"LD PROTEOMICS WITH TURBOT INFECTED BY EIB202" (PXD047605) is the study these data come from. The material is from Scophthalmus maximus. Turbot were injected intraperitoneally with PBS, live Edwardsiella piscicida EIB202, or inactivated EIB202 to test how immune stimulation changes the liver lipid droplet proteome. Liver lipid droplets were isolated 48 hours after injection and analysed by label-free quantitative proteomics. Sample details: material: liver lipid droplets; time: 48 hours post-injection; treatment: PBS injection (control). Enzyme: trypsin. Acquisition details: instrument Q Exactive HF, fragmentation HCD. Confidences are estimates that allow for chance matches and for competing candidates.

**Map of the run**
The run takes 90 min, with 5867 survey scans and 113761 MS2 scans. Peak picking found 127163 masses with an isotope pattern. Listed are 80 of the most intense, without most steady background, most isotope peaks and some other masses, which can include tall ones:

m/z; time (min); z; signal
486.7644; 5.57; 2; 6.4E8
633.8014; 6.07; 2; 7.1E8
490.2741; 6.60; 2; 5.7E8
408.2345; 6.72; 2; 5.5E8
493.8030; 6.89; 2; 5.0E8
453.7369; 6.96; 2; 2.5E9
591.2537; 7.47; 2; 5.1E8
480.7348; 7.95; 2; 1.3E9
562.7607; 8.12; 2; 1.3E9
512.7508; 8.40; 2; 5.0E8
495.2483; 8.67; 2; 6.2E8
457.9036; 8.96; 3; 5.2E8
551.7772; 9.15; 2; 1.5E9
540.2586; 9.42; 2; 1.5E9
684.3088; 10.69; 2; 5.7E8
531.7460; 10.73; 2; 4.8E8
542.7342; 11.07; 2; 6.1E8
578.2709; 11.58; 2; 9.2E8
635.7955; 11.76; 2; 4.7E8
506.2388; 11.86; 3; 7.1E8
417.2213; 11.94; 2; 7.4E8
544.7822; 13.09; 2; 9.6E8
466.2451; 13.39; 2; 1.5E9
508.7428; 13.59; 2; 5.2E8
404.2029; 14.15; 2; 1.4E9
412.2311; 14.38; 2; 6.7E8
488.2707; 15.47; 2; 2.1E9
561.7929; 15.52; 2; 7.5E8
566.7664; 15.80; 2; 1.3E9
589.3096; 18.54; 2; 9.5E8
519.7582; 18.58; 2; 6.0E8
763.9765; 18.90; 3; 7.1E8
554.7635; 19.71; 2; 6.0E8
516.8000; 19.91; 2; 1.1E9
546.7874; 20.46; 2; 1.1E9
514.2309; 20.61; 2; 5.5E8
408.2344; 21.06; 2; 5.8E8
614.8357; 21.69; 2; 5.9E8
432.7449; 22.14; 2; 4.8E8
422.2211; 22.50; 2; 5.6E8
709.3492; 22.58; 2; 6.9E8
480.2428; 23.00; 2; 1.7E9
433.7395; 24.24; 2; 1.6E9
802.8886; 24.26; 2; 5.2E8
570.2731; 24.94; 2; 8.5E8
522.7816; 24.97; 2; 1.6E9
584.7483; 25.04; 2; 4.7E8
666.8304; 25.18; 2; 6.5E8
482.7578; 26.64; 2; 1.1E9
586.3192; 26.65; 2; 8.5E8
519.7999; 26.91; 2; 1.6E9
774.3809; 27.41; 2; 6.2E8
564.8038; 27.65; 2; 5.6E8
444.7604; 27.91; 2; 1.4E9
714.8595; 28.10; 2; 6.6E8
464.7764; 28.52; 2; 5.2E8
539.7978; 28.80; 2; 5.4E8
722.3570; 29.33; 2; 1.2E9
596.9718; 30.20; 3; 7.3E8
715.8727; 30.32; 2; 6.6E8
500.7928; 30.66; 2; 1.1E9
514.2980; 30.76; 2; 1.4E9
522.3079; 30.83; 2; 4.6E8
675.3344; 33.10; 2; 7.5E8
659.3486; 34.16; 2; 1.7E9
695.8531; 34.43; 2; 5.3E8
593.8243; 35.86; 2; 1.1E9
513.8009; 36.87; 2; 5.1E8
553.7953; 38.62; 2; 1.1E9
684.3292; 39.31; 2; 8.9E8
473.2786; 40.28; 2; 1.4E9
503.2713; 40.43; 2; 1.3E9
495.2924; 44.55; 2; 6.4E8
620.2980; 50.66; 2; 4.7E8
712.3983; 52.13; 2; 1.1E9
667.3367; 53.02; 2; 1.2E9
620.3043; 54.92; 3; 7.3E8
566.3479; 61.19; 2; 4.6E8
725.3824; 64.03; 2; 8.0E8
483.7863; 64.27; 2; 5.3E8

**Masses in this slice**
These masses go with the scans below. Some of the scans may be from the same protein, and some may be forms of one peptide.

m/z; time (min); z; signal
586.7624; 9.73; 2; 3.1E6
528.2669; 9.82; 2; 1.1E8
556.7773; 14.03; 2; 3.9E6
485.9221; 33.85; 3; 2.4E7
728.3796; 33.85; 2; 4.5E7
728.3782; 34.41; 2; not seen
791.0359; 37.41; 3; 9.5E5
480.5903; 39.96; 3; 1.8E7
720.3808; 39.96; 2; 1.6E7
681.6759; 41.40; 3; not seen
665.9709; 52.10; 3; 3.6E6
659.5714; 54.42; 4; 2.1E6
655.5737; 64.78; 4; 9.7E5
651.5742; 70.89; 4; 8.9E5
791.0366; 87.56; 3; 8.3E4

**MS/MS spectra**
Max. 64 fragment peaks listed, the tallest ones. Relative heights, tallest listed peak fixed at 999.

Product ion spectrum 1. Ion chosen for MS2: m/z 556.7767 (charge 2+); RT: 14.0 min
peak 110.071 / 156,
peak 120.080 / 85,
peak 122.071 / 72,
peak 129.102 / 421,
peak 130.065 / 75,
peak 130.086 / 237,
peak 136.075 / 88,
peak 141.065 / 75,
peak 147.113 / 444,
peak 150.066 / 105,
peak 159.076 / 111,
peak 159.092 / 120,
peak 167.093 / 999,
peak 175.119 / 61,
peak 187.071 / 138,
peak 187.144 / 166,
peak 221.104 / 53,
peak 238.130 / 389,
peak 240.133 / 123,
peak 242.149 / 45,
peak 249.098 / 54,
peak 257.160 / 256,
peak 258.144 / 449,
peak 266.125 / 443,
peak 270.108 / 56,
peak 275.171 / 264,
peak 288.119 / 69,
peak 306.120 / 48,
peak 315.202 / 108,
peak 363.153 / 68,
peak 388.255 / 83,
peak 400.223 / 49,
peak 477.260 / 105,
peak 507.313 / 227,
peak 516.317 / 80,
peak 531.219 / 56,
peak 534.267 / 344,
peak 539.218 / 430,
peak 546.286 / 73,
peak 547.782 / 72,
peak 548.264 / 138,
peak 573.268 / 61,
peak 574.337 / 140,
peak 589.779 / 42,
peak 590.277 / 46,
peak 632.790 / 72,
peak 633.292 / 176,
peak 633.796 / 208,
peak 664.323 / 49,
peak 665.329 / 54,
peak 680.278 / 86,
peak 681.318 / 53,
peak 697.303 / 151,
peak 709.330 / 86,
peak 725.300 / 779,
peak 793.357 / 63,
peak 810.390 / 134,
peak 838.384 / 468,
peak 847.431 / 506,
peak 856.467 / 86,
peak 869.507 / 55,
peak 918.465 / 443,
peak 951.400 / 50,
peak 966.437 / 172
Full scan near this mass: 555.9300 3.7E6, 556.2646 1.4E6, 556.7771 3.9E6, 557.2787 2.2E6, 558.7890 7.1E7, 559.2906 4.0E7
ID: H(+57.02)AGTDWIQK
Confidence: 65%
Runners-up: (+57.02)-HAGTDWIQK, 25%
The fragments leave the site open.
Ion assignments for the leading candidate:
* 110.071 = imm. H
* 129.102 = y1-18
* 130.086 = y1-17
* 141.065 = internal GT-18
* 147.113 = y1
* 159.076 = internal GT
* 159.092 = imm. W
* 167.093 = a1
* 238.130 = a2
* 242.149 = internal IQ
* 257.160 = y2-18
* 258.144 = y2-17
* 266.125 = b2
* 275.171 = y2
* 363.153 = b6^2
* 388.255 = y3
* 539.218 = b5
* 548.264 = parent-17^2
* 574.337 = y4
* 697.303 = a6
* 725.300 = b6
* 810.390 = a7
* 838.384 = b7
* 847.431 = y7
* 918.465 = y8
* 966.437 = b8

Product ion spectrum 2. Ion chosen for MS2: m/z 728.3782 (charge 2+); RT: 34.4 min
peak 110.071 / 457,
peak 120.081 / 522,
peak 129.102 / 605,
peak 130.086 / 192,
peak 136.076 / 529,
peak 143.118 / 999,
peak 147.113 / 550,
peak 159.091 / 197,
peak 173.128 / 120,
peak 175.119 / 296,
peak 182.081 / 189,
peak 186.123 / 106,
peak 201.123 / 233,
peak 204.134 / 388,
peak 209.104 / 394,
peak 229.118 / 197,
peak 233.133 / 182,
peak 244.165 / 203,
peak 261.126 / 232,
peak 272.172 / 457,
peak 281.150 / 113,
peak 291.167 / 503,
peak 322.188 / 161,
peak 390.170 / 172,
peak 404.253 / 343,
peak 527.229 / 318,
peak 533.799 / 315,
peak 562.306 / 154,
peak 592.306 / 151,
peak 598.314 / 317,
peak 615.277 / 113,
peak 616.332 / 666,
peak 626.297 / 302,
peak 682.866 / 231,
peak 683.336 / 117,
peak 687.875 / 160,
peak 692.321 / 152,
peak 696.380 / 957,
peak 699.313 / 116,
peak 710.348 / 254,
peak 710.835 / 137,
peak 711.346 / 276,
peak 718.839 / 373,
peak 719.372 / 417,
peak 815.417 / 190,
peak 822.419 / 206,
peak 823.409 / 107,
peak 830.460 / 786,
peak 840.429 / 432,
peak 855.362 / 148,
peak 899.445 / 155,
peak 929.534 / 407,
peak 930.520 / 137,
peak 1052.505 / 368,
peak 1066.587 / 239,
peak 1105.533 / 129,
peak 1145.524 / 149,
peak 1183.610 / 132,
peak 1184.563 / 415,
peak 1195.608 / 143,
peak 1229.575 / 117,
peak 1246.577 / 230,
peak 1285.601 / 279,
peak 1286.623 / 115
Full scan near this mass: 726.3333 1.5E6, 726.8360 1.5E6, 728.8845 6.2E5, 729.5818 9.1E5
ID: M(+15.99)LEHVTLPDISGK
Confidence: 99%
Runners-up: -
Ion assignments:
* 110.071 = imm. H
* 129.102 = y1-18
* 130.086 = y1-17
* 147.113 = y1
* 173.128 = internal VT-28
* 186.123 = y2-18
* 201.123 = internal VT
* 204.134 = y2
* 229.118 = internal DI
* 233.133 = a2
* 261.126 = b2
* 291.167 = y3
* 390.170 = b3
* 404.253 = y4
* 527.229 = b4
* 533.799 = y10^2
* 598.314 = y11^2
* 616.332 = y6
* 626.297 = b5
* 696.380 = parent-64^2
* 719.372 = parent-18^2
* 822.419 = b7-18
* 830.460 = y8
* 840.429 = b7
* 929.534 = y9
* 1052.505 = b9
* 1066.587 = y10

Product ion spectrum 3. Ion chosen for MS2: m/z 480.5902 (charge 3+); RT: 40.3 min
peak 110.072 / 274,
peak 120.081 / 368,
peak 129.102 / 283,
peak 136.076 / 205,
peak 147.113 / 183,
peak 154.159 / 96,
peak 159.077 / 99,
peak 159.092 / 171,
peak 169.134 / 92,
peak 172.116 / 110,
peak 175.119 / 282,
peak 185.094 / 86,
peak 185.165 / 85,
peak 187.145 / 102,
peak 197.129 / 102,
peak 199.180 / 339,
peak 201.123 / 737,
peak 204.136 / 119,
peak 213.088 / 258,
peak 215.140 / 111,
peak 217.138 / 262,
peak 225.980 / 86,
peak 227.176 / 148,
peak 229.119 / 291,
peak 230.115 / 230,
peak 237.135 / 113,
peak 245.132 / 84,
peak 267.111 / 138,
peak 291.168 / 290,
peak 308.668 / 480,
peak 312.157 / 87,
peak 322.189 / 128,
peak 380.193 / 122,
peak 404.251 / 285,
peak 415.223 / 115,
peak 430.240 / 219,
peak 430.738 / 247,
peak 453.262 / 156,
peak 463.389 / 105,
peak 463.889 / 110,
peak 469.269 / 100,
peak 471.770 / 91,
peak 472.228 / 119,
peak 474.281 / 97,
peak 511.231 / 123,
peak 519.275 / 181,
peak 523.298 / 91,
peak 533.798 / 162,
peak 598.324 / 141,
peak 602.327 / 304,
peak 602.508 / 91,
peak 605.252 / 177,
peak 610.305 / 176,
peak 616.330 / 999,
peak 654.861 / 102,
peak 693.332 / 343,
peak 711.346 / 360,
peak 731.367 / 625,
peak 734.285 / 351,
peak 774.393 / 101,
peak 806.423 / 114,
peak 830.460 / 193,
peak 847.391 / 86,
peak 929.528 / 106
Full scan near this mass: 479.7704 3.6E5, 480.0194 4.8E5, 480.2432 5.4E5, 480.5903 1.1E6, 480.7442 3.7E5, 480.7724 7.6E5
Compared with scan 2, this peptide measures about 15.99 Da lighter. Recurring here: that scan's y2, y3, y4, y6, y8, y9, y10^2 and y11^2. Shifted by that mass: scan 2's b2 to 245.132, b4 to 511.231, b5 to 610.305.
ID: MLEHVTLPDISGK
Confidence: 99%
Runners-up: -
Ion assignments:
* 110.072 = imm. H
* 129.102 = y1-18
* 147.113 = y1
* 204.136 = y2
* 217.138 = a2
* 245.132 = b2
* 291.168 = y3
* 308.668 = y6^2
* 380.193 = internal LEH
* 404.251 = y4
* 511.231 = b4
* 519.275 = y5
* 533.798 = y10^2
* 598.324 = y11^2
* 610.305 = b5
* 616.330 = y6
* 654.861 = y12^2
* 693.332 = b6-18
* 711.346 = b6
* 806.423 = b7-18
* 830.460 = y8
* 929.528 = y9

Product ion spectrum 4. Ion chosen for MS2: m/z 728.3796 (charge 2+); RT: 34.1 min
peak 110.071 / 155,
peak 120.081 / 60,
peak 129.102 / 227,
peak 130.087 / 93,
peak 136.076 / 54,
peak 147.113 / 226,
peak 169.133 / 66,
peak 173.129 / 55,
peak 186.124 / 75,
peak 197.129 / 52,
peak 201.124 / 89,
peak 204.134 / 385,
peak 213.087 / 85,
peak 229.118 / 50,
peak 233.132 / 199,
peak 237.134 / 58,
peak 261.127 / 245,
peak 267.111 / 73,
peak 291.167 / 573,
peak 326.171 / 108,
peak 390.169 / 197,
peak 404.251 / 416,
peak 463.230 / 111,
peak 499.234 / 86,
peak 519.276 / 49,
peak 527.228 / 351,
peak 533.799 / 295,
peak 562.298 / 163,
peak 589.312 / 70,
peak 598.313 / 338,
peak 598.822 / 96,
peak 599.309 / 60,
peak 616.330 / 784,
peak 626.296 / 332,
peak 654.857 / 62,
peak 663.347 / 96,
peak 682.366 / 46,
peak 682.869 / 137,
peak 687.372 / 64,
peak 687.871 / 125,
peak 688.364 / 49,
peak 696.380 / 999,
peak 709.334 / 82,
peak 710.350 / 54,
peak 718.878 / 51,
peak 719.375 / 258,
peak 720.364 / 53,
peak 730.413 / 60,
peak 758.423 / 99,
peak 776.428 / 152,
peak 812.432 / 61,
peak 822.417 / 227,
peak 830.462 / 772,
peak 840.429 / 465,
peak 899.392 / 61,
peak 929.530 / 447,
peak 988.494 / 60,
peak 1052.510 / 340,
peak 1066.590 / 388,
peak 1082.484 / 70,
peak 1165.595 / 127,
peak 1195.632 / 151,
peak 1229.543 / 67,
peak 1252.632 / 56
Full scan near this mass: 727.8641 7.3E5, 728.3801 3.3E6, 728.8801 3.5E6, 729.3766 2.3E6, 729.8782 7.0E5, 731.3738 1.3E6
The same precursor as scan 2 and at about the same time. The peaks in common include scan 2's y2, y3, y4, y6, y8, y9, y10 and y10^2.
ID: M(+15.99)LEHVTLPDISGK
Confidence: 99%
Runners-up: -
Ion assignments:
* 110.071 = imm. H
* 129.102 = y1-18
* 130.087 = y1-17
* 147.113 = y1
* 173.129 = internal VT-28
* 186.124 = y2-18
* 197.129 = b2-64
* 201.124 = internal VT
* 204.134 = y2
* 213.087 = internal PD
* 229.118 = internal DI
* 233.132 = a2
* 237.134 = internal HV
* 261.127 = b2
* 267.111 = internal EH
* 291.167 = y3
* 326.171 = b3-64
* 390.169 = b3
* 404.251 = y4
* 463.230 = b4-64
* 499.234 = a4
* 519.276 = y5
* 527.228 = b4
* 533.799 = y10^2
* 562.298 = b5-64
* 589.312 = y11-18^2
* 599.309 = y6-17
* 616.330 = y6
* 626.296 = b5
* 654.857 = y12^2
* 663.347 = b6-64
* 696.380 = parent-64^2
* 709.334 = b6-18
* 719.375 = parent-18^2
* 776.428 = b7-64
* 812.432 = a7
* 822.417 = b7-18
* 830.462 = y8
* 840.429 = b7
* 929.530 = y9
* 1052.510 = b9
* 1066.590 = y10
* 1165.595 = b10
* 1195.632 = y11
* 1252.632 = b11

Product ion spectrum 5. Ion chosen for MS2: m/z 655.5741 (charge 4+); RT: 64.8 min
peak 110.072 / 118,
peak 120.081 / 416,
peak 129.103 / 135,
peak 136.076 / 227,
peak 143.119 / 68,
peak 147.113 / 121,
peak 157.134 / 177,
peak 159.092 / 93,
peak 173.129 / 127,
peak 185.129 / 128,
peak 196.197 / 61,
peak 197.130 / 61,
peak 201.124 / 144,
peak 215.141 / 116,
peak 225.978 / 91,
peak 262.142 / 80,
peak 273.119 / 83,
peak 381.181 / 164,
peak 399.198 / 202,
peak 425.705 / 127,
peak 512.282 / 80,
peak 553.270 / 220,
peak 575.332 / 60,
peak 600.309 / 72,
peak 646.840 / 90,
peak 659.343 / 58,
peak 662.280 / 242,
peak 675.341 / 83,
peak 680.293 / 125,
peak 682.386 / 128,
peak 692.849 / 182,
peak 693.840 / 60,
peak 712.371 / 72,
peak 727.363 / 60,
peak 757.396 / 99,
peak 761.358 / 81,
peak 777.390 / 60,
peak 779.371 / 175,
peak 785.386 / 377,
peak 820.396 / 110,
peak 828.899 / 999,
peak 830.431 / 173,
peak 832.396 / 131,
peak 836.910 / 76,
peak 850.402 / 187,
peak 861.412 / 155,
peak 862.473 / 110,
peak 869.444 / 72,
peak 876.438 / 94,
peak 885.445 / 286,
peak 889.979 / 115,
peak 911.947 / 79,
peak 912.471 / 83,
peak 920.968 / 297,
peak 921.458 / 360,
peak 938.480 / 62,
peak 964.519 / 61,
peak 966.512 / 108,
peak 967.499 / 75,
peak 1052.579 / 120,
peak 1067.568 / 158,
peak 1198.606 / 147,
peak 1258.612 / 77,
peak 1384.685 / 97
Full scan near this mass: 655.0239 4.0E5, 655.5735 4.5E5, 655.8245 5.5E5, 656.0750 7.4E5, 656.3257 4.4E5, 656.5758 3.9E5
ID: TSM(+15.99)SGLSVALSGQWMTHFGIIHDK
Confidence: 99%
Runners-up: -
Ion assignments:
* 110.072 = imm. H
* 120.081 = imm. F
* 129.103 = y1-18
* 147.113 = y1
* 157.134 = internal AL-28
* 159.092 = imm. W
* 173.129 = internal LS-28
* 185.129 = internal AL
* 201.124 = internal LS
* 262.142 = y2
* 273.119 = internal SGQ
* 381.181 = y3-18
* 399.198 = y3
* 512.282 = y4
* 662.280 = b7-18
* 680.293 = b7
* 682.386 = y6
* 692.849 = y11^2
* 761.358 = b8-18
* 779.371 = b8
* 785.386 = y13^2
* 820.396 = y14-17^2
* 828.899 = y14^2
* 832.396 = b9-18
* 850.402 = b9
* 876.438 = y15-18^2
* 885.445 = y15^2
* 911.947 = y16-18^2
* 920.968 = y16^2
* 966.512 = y8
* 1067.568 = y9
* 1198.606 = y10
* 1384.685 = y11

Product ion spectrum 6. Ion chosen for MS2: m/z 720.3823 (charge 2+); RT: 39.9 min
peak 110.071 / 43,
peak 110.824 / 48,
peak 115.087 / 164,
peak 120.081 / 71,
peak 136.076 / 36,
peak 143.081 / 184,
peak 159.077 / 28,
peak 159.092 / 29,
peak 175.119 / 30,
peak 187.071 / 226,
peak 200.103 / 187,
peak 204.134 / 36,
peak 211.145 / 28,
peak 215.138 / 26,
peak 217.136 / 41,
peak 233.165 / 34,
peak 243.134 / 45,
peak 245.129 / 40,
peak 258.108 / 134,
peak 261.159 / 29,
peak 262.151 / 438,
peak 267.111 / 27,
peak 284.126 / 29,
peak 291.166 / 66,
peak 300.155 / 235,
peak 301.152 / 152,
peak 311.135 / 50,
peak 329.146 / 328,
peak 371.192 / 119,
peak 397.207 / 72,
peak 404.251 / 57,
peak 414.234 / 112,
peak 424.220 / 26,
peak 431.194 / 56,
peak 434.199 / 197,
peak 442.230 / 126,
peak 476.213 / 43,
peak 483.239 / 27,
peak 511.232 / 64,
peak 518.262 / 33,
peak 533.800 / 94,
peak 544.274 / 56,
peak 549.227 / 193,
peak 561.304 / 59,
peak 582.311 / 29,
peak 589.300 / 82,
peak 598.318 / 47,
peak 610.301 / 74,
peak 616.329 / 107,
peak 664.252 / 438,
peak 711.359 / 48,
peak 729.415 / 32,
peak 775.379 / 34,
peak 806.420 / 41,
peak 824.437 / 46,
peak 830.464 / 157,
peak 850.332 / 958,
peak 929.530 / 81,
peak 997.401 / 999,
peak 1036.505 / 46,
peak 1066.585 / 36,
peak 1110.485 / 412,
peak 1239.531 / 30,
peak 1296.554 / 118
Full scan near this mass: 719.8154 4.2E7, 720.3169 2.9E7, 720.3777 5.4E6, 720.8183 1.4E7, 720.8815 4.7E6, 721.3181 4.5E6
The same neutral mass as scan 3, in a different charge state and at about the same time. Shared peaks include that scan's y2, y3, y4, y6, y8, y9, y10^2 and y11^2.
ID: MLEHVTLPDISGK
Confidence: 99%
Runners-up: -
Ion assignments:
* 110.071 = imm. H
* 204.134 = y2
* 217.136 = a2
* 245.129 = b2
* 291.166 = y3
* 300.155 = y6-17^2
* 404.251 = y4
* 483.239 = a4
* 511.232 = b4
* 533.800 = y10^2
* 582.311 = a5
* 598.318 = y11^2
* 610.301 = b5
* 616.329 = y6
* 711.359 = b6
* 729.415 = y7
* 806.420 = b7-18
* 824.437 = b7
* 830.464 = y8
* 929.530 = y9
* 1036.505 = b9
* 1066.585 = y10
Probable second peptide in the scan: AAGELFWDDGDSR (2+), giving b2 143.081, y1 175.119, b3 200.103, y2 262.151, b4 329.146, y4 434.199, b5 442.230, y5 549.227, b6 589.300, y6 664.252, b7 775.379, y7 850.332, y8 997.401, y9 1110.485, y10 1239.531, y11 1296.554

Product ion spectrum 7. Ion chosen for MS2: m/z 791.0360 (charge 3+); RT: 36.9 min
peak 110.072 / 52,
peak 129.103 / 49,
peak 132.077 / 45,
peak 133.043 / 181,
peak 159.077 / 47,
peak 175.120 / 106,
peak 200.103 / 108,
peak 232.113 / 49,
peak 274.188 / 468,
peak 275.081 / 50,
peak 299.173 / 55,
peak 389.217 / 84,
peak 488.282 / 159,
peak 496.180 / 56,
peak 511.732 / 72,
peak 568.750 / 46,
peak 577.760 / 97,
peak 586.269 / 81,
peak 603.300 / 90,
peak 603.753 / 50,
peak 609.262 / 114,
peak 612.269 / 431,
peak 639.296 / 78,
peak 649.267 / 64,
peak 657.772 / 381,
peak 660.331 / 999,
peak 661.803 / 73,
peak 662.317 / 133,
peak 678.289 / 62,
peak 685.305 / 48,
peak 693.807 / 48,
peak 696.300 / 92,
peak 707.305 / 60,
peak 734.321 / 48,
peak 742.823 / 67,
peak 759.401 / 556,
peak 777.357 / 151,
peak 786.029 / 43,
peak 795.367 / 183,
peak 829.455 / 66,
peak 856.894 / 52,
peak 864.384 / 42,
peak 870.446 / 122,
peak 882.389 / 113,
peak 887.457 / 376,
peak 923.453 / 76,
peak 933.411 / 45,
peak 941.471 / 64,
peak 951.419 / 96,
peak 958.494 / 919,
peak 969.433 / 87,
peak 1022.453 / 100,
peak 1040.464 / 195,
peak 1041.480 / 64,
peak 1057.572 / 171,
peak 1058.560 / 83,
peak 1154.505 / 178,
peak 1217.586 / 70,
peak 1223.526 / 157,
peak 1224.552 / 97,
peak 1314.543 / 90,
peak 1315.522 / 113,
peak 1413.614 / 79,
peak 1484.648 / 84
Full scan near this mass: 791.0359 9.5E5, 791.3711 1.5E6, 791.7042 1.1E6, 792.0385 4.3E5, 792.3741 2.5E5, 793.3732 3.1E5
ID: DADGHLSVSSANC(+57.02)VAQVGDVDVR
Confidence: 99%
Runners-up: -
Ion assignments:
* 110.072 = imm. H
* 133.043 = imm. C(cam)
* 159.077 = a2
* 175.120 = y1
* 200.103 = internal AQ
* 274.188 = y2
* 275.081 = internal NC(+57.02)
* 299.173 = internal VAQ
* 389.217 = y3
* 488.282 = y4
* 496.180 = b5
* 511.732 = b11-18^2
* 568.750 = b12-18^2
* 577.760 = b12^2
* 603.300 = y5
* 609.262 = b6
* 649.267 = b13-17^2
* 657.772 = b13^2
* 660.331 = y6
* 678.289 = b7-18
* 696.300 = b7
* 707.305 = b14^2
* 734.321 = b15-17^2
* 742.823 = b15^2
* 759.401 = y7
* 777.357 = b8-18
* 795.367 = b8
* 864.384 = b9-18
* 870.446 = y8-17
* 882.389 = b9
* 887.457 = y8
* 933.411 = b19-18^2
* 941.471 = y9-17
* 951.419 = b10-18
* 958.494 = y9
* 969.433 = b10
* 1022.453 = b11-18
* 1040.464 = b11
* 1057.572 = y10
* 1154.505 = b12
* 1217.586 = y11
* 1314.543 = b13
* 1413.614 = b14
* 1484.648 = b15

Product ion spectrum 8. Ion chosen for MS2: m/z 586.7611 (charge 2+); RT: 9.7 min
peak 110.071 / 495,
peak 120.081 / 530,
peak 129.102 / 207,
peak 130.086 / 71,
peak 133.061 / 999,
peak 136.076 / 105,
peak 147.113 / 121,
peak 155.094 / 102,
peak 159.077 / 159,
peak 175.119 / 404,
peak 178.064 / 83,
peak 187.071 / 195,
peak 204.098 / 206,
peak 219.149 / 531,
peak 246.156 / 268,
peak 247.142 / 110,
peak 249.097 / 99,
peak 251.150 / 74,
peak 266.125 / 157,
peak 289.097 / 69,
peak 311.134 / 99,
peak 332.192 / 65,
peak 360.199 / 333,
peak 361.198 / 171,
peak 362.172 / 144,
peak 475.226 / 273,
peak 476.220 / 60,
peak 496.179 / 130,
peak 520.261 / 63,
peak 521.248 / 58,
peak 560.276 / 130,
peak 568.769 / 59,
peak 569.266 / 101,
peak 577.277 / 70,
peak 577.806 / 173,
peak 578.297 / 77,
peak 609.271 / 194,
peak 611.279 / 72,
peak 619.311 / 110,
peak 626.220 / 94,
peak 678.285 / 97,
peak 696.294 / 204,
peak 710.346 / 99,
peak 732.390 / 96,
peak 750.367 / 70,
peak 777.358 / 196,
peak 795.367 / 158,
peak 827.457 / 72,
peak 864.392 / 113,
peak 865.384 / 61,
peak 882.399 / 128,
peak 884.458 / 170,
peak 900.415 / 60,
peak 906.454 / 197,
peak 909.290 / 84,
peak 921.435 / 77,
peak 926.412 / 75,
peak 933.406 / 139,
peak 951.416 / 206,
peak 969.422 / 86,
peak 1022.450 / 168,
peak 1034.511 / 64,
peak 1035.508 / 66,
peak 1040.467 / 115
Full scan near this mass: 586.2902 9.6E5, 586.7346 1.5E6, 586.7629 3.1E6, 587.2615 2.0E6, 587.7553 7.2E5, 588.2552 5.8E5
Against scan 7, this peptide measures about 1198.58 Da lighter. The peaks in common include that scan's b5, b6, b7, b8, b9, b10 and b11.
ID: DADGHLSVSSAN
Confidence: 99%
Runners-up: -
Ion assignments:
* 110.071 = imm. H
* 133.061 = y1
* 159.077 = a2
* 187.071 = b2
* 204.098 = y2
* 496.179 = b5
* 609.271 = b6
* 678.285 = b7-18
* 696.294 = b7
* 777.358 = b8-18
* 795.367 = b8
* 864.392 = b9-18
* 882.399 = b9
* 951.416 = b10-18
* 969.422 = b10
* 1022.450 = b11-18
* 1040.467 = b11

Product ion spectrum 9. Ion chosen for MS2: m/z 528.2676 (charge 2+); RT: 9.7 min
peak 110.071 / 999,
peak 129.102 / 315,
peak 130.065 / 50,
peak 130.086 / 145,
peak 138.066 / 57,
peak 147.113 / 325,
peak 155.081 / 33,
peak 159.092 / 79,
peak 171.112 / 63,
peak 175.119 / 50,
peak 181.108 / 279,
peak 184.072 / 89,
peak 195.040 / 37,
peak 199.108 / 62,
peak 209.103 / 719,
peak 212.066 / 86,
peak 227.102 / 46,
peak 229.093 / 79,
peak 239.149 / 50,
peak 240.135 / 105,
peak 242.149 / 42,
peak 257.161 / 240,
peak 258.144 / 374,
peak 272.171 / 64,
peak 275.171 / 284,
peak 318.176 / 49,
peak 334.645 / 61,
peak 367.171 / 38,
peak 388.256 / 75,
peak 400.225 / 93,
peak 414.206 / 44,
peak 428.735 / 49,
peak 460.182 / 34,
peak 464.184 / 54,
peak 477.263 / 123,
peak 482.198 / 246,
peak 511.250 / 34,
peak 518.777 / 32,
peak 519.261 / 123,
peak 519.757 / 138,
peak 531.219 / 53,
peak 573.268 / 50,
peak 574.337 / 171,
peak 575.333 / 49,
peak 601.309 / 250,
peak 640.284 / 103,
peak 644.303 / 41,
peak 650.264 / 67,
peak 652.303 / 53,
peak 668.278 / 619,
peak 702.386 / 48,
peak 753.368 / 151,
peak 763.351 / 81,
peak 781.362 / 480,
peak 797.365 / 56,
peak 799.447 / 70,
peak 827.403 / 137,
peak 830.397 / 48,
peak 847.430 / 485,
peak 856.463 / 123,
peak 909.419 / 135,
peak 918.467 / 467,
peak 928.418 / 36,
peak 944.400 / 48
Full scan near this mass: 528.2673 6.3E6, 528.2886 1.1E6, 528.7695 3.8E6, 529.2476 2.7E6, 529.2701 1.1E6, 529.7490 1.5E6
ID: HAGTDWIQK
Confidence: 99%
Runners-up: -
Ion assignments:
* 110.071 = imm. H
* 129.102 = y1-18
* 130.086 = y1-17
* 147.113 = y1
* 159.092 = imm. W
* 181.108 = a2
* 209.103 = b2
* 242.149 = internal IQ
* 257.161 = y2-18
* 258.144 = y2-17
* 275.171 = y2
* 334.645 = b6^2
* 367.171 = b4
* 388.256 = y3
* 460.182 = internal GTDW
* 464.184 = b5-18
* 482.198 = b5
* 519.261 = parent-18^2
* 519.757 = parent-17^2
* 574.337 = y4
* 640.284 = a6
* 650.264 = b6-18
* 668.278 = b6
* 753.368 = a7
* 763.351 = b7-18
* 781.362 = b7
* 830.397 = y7-17
* 847.430 = y7
* 909.419 = b8
* 918.467 = y8

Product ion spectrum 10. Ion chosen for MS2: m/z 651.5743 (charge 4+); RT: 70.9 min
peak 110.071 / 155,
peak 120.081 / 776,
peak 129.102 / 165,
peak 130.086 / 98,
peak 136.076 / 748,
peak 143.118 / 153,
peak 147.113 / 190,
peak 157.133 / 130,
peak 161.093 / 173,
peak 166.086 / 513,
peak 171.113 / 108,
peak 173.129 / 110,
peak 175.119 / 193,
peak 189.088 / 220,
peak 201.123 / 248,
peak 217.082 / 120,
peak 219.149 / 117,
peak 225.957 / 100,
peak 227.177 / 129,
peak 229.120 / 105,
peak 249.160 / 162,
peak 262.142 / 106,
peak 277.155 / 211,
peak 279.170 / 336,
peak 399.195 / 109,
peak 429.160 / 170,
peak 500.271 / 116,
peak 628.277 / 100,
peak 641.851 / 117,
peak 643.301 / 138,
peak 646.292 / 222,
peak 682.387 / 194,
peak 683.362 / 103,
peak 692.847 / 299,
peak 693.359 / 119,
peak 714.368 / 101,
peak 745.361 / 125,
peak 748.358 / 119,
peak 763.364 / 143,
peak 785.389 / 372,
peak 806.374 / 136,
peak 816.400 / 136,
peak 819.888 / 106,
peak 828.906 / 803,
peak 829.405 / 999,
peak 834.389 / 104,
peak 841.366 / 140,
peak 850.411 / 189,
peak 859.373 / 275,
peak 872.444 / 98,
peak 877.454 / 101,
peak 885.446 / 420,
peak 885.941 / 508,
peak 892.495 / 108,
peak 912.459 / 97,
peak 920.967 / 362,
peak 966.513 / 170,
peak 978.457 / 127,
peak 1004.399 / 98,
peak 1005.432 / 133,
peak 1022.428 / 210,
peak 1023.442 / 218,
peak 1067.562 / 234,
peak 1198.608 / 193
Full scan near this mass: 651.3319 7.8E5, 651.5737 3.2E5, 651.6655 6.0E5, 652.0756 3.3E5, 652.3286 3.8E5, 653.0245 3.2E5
Relative to scan 5, the neutral mass is about 16.00 Da lighter. The peaks in common include that scan's y8, y9, y10, y11^2, y13^2, y14^2, y15^2 and y16^2. Shifted by that mass: scan 5's b8 to 763.364, b9 to 834.389.
ID: TSMSGLSVALSGQWMTHFGIIHDK
Confidence: 99%
Runners-up: -
Ion assignments:
* 110.071 = imm. H
* 120.081 = imm. F
* 129.102 = y1-18
* 130.086 = y1-17
* 143.118 = internal GL-28
* 147.113 = y1
* 161.093 = a2
* 171.113 = internal GL
* 173.129 = internal LS-28
* 189.088 = b2
* 201.123 = internal LS
* 227.177 = internal II
* 262.142 = y2
* 277.155 = y7^3
* 399.195 = y3
* 646.292 = b7-18
* 682.387 = y6
* 692.847 = y11^2
* 745.361 = b8-18
* 748.358 = y12-17^2
* 763.364 = b8
* 785.389 = y13^2
* 816.400 = b9-18
* 819.888 = y14-18^2
* 828.906 = y14^2
* 829.405 = y14^2 iso1
* 834.389 = b9
* 885.446 = y15^2
* 885.941 = y15^2 iso1
* 912.459 = y16-17^2
* 920.967 = y16^2
* 966.513 = y8
* 1067.562 = y9
* 1198.608 = y10

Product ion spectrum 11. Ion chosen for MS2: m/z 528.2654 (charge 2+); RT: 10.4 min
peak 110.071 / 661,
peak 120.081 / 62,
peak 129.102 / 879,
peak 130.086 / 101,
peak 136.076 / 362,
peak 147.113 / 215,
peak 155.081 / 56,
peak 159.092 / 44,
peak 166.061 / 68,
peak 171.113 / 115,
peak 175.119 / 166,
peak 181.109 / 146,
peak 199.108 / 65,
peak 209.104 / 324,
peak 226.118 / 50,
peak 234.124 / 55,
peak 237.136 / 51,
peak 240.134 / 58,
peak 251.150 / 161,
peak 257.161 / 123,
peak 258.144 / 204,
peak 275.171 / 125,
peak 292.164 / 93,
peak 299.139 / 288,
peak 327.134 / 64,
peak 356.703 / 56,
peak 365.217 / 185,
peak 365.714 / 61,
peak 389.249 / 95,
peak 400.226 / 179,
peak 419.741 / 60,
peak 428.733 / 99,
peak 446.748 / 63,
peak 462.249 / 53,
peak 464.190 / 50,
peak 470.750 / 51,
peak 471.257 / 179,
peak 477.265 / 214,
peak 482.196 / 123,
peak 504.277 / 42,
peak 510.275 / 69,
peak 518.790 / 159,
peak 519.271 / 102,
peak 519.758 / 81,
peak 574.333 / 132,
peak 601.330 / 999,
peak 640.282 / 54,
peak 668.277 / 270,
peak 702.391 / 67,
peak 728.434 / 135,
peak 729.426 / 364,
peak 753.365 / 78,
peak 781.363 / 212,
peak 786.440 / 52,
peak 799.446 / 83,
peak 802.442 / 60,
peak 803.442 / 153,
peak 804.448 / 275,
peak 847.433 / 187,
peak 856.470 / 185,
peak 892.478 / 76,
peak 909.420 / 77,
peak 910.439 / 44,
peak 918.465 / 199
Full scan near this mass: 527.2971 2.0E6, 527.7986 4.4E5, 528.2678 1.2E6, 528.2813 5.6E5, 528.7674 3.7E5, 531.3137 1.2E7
The same precursor as scan 9. Recurring here: that scan's b6, b7, b8, y1, y2, y4, y7 and y8.
ID: HAGTDWIQK
Confidence: 99%
Runners-up: -
Ion assignments:
* 110.071 = imm. H
* 129.102 = y1-18
* 130.086 = y1-17
* 147.113 = y1
* 159.092 = imm. W
* 181.109 = a2
* 209.104 = b2
* 257.161 = y2-18
* 258.144 = y2-17
* 275.171 = y2
* 464.190 = b5-18
* 482.196 = b5
* 519.758 = parent-17^2
* 574.333 = y4
* 640.282 = a6
* 668.277 = b6
* 753.365 = a7
* 781.363 = b7
* 847.433 = y7
* 909.420 = b8
* 918.465 = y8

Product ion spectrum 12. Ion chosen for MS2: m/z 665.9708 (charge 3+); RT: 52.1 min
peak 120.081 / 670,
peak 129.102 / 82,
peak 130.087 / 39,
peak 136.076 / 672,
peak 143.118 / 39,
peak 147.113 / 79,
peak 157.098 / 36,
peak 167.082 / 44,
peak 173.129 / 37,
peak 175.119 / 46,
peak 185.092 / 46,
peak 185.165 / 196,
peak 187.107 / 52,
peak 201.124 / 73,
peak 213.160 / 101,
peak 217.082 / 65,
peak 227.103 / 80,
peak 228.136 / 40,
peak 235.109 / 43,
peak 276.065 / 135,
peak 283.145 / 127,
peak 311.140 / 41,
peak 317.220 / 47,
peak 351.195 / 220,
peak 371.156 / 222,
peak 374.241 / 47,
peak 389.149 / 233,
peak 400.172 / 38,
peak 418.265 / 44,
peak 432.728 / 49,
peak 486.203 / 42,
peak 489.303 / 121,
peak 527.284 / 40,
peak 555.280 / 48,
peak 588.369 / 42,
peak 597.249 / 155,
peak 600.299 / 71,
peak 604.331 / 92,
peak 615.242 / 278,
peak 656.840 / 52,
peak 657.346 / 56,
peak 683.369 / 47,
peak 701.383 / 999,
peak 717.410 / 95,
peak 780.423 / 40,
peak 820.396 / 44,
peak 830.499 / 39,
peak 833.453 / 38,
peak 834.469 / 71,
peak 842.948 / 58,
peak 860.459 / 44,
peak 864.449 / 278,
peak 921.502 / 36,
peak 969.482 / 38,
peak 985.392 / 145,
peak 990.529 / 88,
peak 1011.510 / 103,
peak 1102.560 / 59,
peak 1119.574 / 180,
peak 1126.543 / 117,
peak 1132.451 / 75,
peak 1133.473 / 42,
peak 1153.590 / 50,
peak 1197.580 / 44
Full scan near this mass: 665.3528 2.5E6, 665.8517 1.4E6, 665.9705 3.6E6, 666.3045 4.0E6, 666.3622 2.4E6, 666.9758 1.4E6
ID: C(+57.02)DLPEPSADFYPDATGLK
Confidence: 99%
Runners-up: -
Ion assignments:
* 120.081 = imm. F
* 129.102 = y1-18
* 130.087 = y1-17
* 136.076 = imm. Y
* 147.113 = y1
* 157.098 = internal PS-28
* 167.082 = internal PS-18
* 185.092 = internal PS
* 201.124 = y4-17^2
* 227.103 = internal PE
* 276.065 = b2
* 283.145 = internal FY-28
* 311.140 = internal FY
* 317.220 = y3
* 351.195 = y7^2
* 371.156 = internal PSAD
* 389.149 = b3
* 418.265 = y4
* 432.728 = y8^2
* 486.203 = b4
* 489.303 = y5
* 555.280 = internal PDATGL
* 597.249 = internal PEPSAD
* 604.331 = y6
* 615.242 = b5
* 683.369 = y7-18
* 701.383 = y7
* 864.449 = y8
* 985.392 = b9
* 1011.510 = y9
* 1126.543 = y10
* 1197.580 = y11

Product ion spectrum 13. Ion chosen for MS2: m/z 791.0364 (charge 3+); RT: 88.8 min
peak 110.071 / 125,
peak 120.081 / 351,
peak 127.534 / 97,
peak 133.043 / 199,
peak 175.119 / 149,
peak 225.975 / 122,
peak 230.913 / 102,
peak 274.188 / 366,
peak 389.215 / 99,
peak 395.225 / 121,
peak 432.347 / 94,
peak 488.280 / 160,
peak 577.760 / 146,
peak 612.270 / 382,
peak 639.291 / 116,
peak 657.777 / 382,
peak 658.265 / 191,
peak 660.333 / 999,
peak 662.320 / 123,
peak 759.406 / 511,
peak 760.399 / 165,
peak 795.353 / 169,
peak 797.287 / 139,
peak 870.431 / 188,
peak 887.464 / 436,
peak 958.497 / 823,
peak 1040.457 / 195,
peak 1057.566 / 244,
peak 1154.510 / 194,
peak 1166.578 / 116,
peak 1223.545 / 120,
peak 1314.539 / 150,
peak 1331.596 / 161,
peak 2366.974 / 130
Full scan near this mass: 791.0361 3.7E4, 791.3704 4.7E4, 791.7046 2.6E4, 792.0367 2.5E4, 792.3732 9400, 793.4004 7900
The same precursor as scan 7, but 52 min later. Recurring here: that scan's y2, y3, y4, y6, y7, y8, y9 and y10.
ID: DADGHLSVSSANC(+57.02)VAQVGDVDVR
Confidence: 99%
Runners-up: -
Ion assignments:
* 110.071 = imm. H
* 133.043 = imm. C(cam)
* 175.119 = y1
* 274.188 = y2
* 389.215 = y3
* 488.280 = y4
* 577.760 = b12^2
* 657.777 = b13^2
* 660.333 = y6
* 759.406 = y7
* 795.353 = b8
* 870.431 = y8-17
* 887.464 = y8
* 958.497 = y9
* 1040.457 = b11
* 1057.566 = y10
* 1154.510 = b12
* 1314.539 = b13

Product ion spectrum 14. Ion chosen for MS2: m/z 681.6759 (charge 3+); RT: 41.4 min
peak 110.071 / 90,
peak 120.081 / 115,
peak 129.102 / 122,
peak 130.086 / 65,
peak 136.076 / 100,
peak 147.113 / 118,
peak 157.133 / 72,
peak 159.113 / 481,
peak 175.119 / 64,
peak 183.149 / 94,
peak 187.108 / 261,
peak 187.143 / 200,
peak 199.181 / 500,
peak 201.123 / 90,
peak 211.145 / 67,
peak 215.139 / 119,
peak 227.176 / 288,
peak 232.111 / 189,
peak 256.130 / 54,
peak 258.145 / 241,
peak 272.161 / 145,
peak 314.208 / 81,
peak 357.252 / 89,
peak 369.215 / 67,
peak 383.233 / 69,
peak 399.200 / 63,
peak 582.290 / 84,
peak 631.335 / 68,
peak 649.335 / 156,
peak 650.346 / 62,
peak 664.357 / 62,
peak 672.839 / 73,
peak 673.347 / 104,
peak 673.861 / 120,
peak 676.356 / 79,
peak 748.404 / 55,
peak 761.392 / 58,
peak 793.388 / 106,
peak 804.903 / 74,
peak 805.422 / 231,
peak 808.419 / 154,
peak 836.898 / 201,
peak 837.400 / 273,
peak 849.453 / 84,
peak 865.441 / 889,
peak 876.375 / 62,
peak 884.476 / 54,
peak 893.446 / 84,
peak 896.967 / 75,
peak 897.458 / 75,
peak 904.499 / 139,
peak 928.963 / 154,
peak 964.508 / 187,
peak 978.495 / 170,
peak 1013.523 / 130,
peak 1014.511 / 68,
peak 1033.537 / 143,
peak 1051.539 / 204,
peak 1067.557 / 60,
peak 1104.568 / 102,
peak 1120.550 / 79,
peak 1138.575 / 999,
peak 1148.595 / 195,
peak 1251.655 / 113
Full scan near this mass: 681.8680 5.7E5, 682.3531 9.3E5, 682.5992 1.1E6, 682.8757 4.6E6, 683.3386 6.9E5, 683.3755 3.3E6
Compared with scan 5, the neutral mass is about 576.26 Da lighter. Recurring here: scan 5's y1, y3 and y9.
ID: SVALSGQWM(+15.99)THFGIIHDK
Confidence: 85%
Runners-up: something else, 15%
Ion assignments:
* 110.071 = imm. H
* 120.081 = imm. F
* 129.102 = y1-18
* 130.086 = y1-17
* 147.113 = y1
* 159.113 = a2
* 187.108 = b2
* 258.145 = b3
* 272.161 = internal ALS
* 399.200 = y3
* 793.388 = y13^2
* 804.903 = y14-64^2
* 836.898 = y14^2
* 837.400 = y14^2 iso1
* 893.446 = y15^2
* 896.967 = y16-64^2
* 928.963 = y16^2
* 978.495 = y17^2
* 1067.557 = y9

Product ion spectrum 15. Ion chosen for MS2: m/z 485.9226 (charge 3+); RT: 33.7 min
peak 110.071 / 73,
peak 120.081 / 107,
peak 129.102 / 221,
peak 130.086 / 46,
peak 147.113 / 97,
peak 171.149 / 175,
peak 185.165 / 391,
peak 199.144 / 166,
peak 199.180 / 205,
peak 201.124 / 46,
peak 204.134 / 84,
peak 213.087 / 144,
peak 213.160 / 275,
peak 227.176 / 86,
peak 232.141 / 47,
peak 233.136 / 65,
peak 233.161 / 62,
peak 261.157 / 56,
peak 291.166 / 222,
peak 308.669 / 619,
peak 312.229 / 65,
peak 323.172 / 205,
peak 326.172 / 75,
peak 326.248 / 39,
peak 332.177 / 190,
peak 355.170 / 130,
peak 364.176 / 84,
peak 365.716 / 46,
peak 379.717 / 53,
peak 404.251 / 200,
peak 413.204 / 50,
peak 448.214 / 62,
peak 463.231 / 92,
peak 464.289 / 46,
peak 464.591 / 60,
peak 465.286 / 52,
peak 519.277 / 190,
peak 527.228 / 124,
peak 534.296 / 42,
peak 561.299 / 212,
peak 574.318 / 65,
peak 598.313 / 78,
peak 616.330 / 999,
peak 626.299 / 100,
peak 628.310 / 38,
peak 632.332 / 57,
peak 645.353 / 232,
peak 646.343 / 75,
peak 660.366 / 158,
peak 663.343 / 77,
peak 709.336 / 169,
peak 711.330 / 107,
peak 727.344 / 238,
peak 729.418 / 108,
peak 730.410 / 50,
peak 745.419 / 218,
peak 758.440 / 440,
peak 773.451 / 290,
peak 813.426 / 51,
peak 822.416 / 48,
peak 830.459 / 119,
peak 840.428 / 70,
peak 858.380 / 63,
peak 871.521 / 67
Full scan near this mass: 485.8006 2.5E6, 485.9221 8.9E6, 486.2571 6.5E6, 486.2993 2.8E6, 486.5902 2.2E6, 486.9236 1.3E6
Same neutral mass as scan 4, at another charge and at about the same time. Shared peaks include scan 4's b7, y1, y2, y3, y4, y5, y6 and y8.
ID: M(+15.99)LEHVTLPDISGK
Confidence: 99%
Runners-up: -
Ion assignments:
* 110.071 = imm. H
* 129.102 = y1-18
* 130.086 = y1-17
* 147.113 = y1
* 201.124 = internal VT
* 204.134 = y2
* 213.087 = internal PD
* 291.166 = y3
* 308.669 = y6^2
* 326.172 = b3-64
* 355.170 = b6-18^2
* 364.176 = b6^2
* 404.251 = y4
* 413.204 = internal PDIS
* 463.231 = b4-64
* 464.591 = parent-64^3
* 519.277 = y5
* 527.228 = b4
* 616.330 = y6
* 626.299 = b5
* 646.343 = y12-17^2
* 663.343 = b6-64
* 709.336 = b6-18
* 727.344 = b6
* 729.418 = y7
* 822.416 = b7-18
* 830.459 = y8
* 840.428 = b7
Probable second peptide in the scan: VLLADVVNK (2+), giving b2 213.160, y2 261.157, y5 574.318, y6 645.353, y7 758.440, y8 871.521

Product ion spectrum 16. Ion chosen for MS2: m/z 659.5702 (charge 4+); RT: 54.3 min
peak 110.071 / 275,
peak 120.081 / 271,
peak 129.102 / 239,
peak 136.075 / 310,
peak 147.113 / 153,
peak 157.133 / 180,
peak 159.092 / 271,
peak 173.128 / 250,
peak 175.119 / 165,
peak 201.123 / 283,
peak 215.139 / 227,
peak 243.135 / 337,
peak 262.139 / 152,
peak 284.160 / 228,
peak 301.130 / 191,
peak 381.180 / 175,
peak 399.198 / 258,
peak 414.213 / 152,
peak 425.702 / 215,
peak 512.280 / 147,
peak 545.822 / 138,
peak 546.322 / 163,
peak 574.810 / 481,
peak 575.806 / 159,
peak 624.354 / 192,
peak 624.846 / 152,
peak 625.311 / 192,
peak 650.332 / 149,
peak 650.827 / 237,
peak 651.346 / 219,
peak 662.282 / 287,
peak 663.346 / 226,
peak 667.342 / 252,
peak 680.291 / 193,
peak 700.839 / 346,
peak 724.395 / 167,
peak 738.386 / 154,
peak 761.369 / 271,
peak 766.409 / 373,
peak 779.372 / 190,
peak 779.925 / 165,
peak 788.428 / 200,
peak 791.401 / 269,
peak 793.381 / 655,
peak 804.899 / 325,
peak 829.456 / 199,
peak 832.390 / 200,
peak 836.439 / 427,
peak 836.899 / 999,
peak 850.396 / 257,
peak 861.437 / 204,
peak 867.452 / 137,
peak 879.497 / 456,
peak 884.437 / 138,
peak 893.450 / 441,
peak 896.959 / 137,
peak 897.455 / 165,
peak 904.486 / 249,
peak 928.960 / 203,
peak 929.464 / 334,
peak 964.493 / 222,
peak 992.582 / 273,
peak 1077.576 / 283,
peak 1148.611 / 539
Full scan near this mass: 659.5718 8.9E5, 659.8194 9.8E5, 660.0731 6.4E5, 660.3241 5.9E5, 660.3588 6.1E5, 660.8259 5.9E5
Relative to scan 5, the neutral mass is about 15.98 Da heavier. Recurring here: scan 5's b7, b9, y1, y2, y3 and y4. Shifted by that mass, divided by the ion's charge: that scan's y11^2 to 700.839, y13^2 to 793.381, y14^2 to 836.899, y15^2 to 893.450, y16^2 to 928.960.
ID: TSM(+15.99)SGLSVALSGQWM(+15.99)THFGIIHDK
Confidence: 99%
Runners-up: -
Ion assignments:
* 110.071 = imm. H
* 120.081 = imm. F
* 129.102 = y1-18
* 147.113 = y1
* 159.092 = imm. W
* 262.139 = y2
* 399.198 = y3
* 512.280 = y4
* 662.282 = b7-18
* 680.291 = b7
* 700.839 = y11^2
* 738.386 = y20^3
* 793.381 = y13^2
* 804.899 = y14-64^2
* 829.456 = y7
* 832.390 = b9-18
* 836.899 = y14^2
* 850.396 = b9
* 861.437 = y15-64^2
* 884.437 = y15-18^2
* 893.450 = y15^2
* 896.959 = y16-64^2
* 897.455 = y16-64^2 iso1
* 928.960 = y16^2
* 929.464 = y16^2 iso1

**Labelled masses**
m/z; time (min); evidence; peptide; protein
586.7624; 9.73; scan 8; DADGHLSVSSAN; bpifcl
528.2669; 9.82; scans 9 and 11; HAGTDWIQK; bpifcl
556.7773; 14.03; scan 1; H(+57.02)AGTDWIQK (site uncertain); bpifcl
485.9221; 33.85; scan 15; M(+15.99)LEHVTLPDISGK; bpifcl
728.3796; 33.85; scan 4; M(+15.99)LEHVTLPDISGK; bpifcl
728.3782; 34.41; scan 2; M(+15.99)LEHVTLPDISGK; bpifcl
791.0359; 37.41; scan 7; DADGHLSVSSANC(+57.02)VAQVGDVDVR; bpifcl
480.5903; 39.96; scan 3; MLEHVTLPDISGK; bpifcl
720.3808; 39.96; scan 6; MLEHVTLPDISGK; bpifcl
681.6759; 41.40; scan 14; SVALSGQWM(+15.99)THFGIIHDK; bpifcl
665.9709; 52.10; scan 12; C(+57.02)DLPEPSADFYPDATGLK; bpifcl
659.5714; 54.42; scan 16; TSM(+15.99)SGLSVALSGQWM(+15.99)THFGIIHDK; bpifcl
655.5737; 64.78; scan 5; TSM(+15.99)SGLSVALSGQWMTHFGIIHDK; bpifcl
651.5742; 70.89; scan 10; TSMSGLSVALSGQWMTHFGIIHDK; bpifcl
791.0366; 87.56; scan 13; DADGHLSVSSANC(+57.02)VAQVGDVDVR; bpifcl

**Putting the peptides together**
- Scans 1, 2, 3, 4, 5, 6, 7, 8, 9, 10, 11, 12, 13, 14, 15 and 16: 7 peptides of Bactericidal permeability-increasing protein (bpifcl, A0A8D3AWD3). These scans cover residues 70-91, 112-153 and 174-196 of its 514 residues.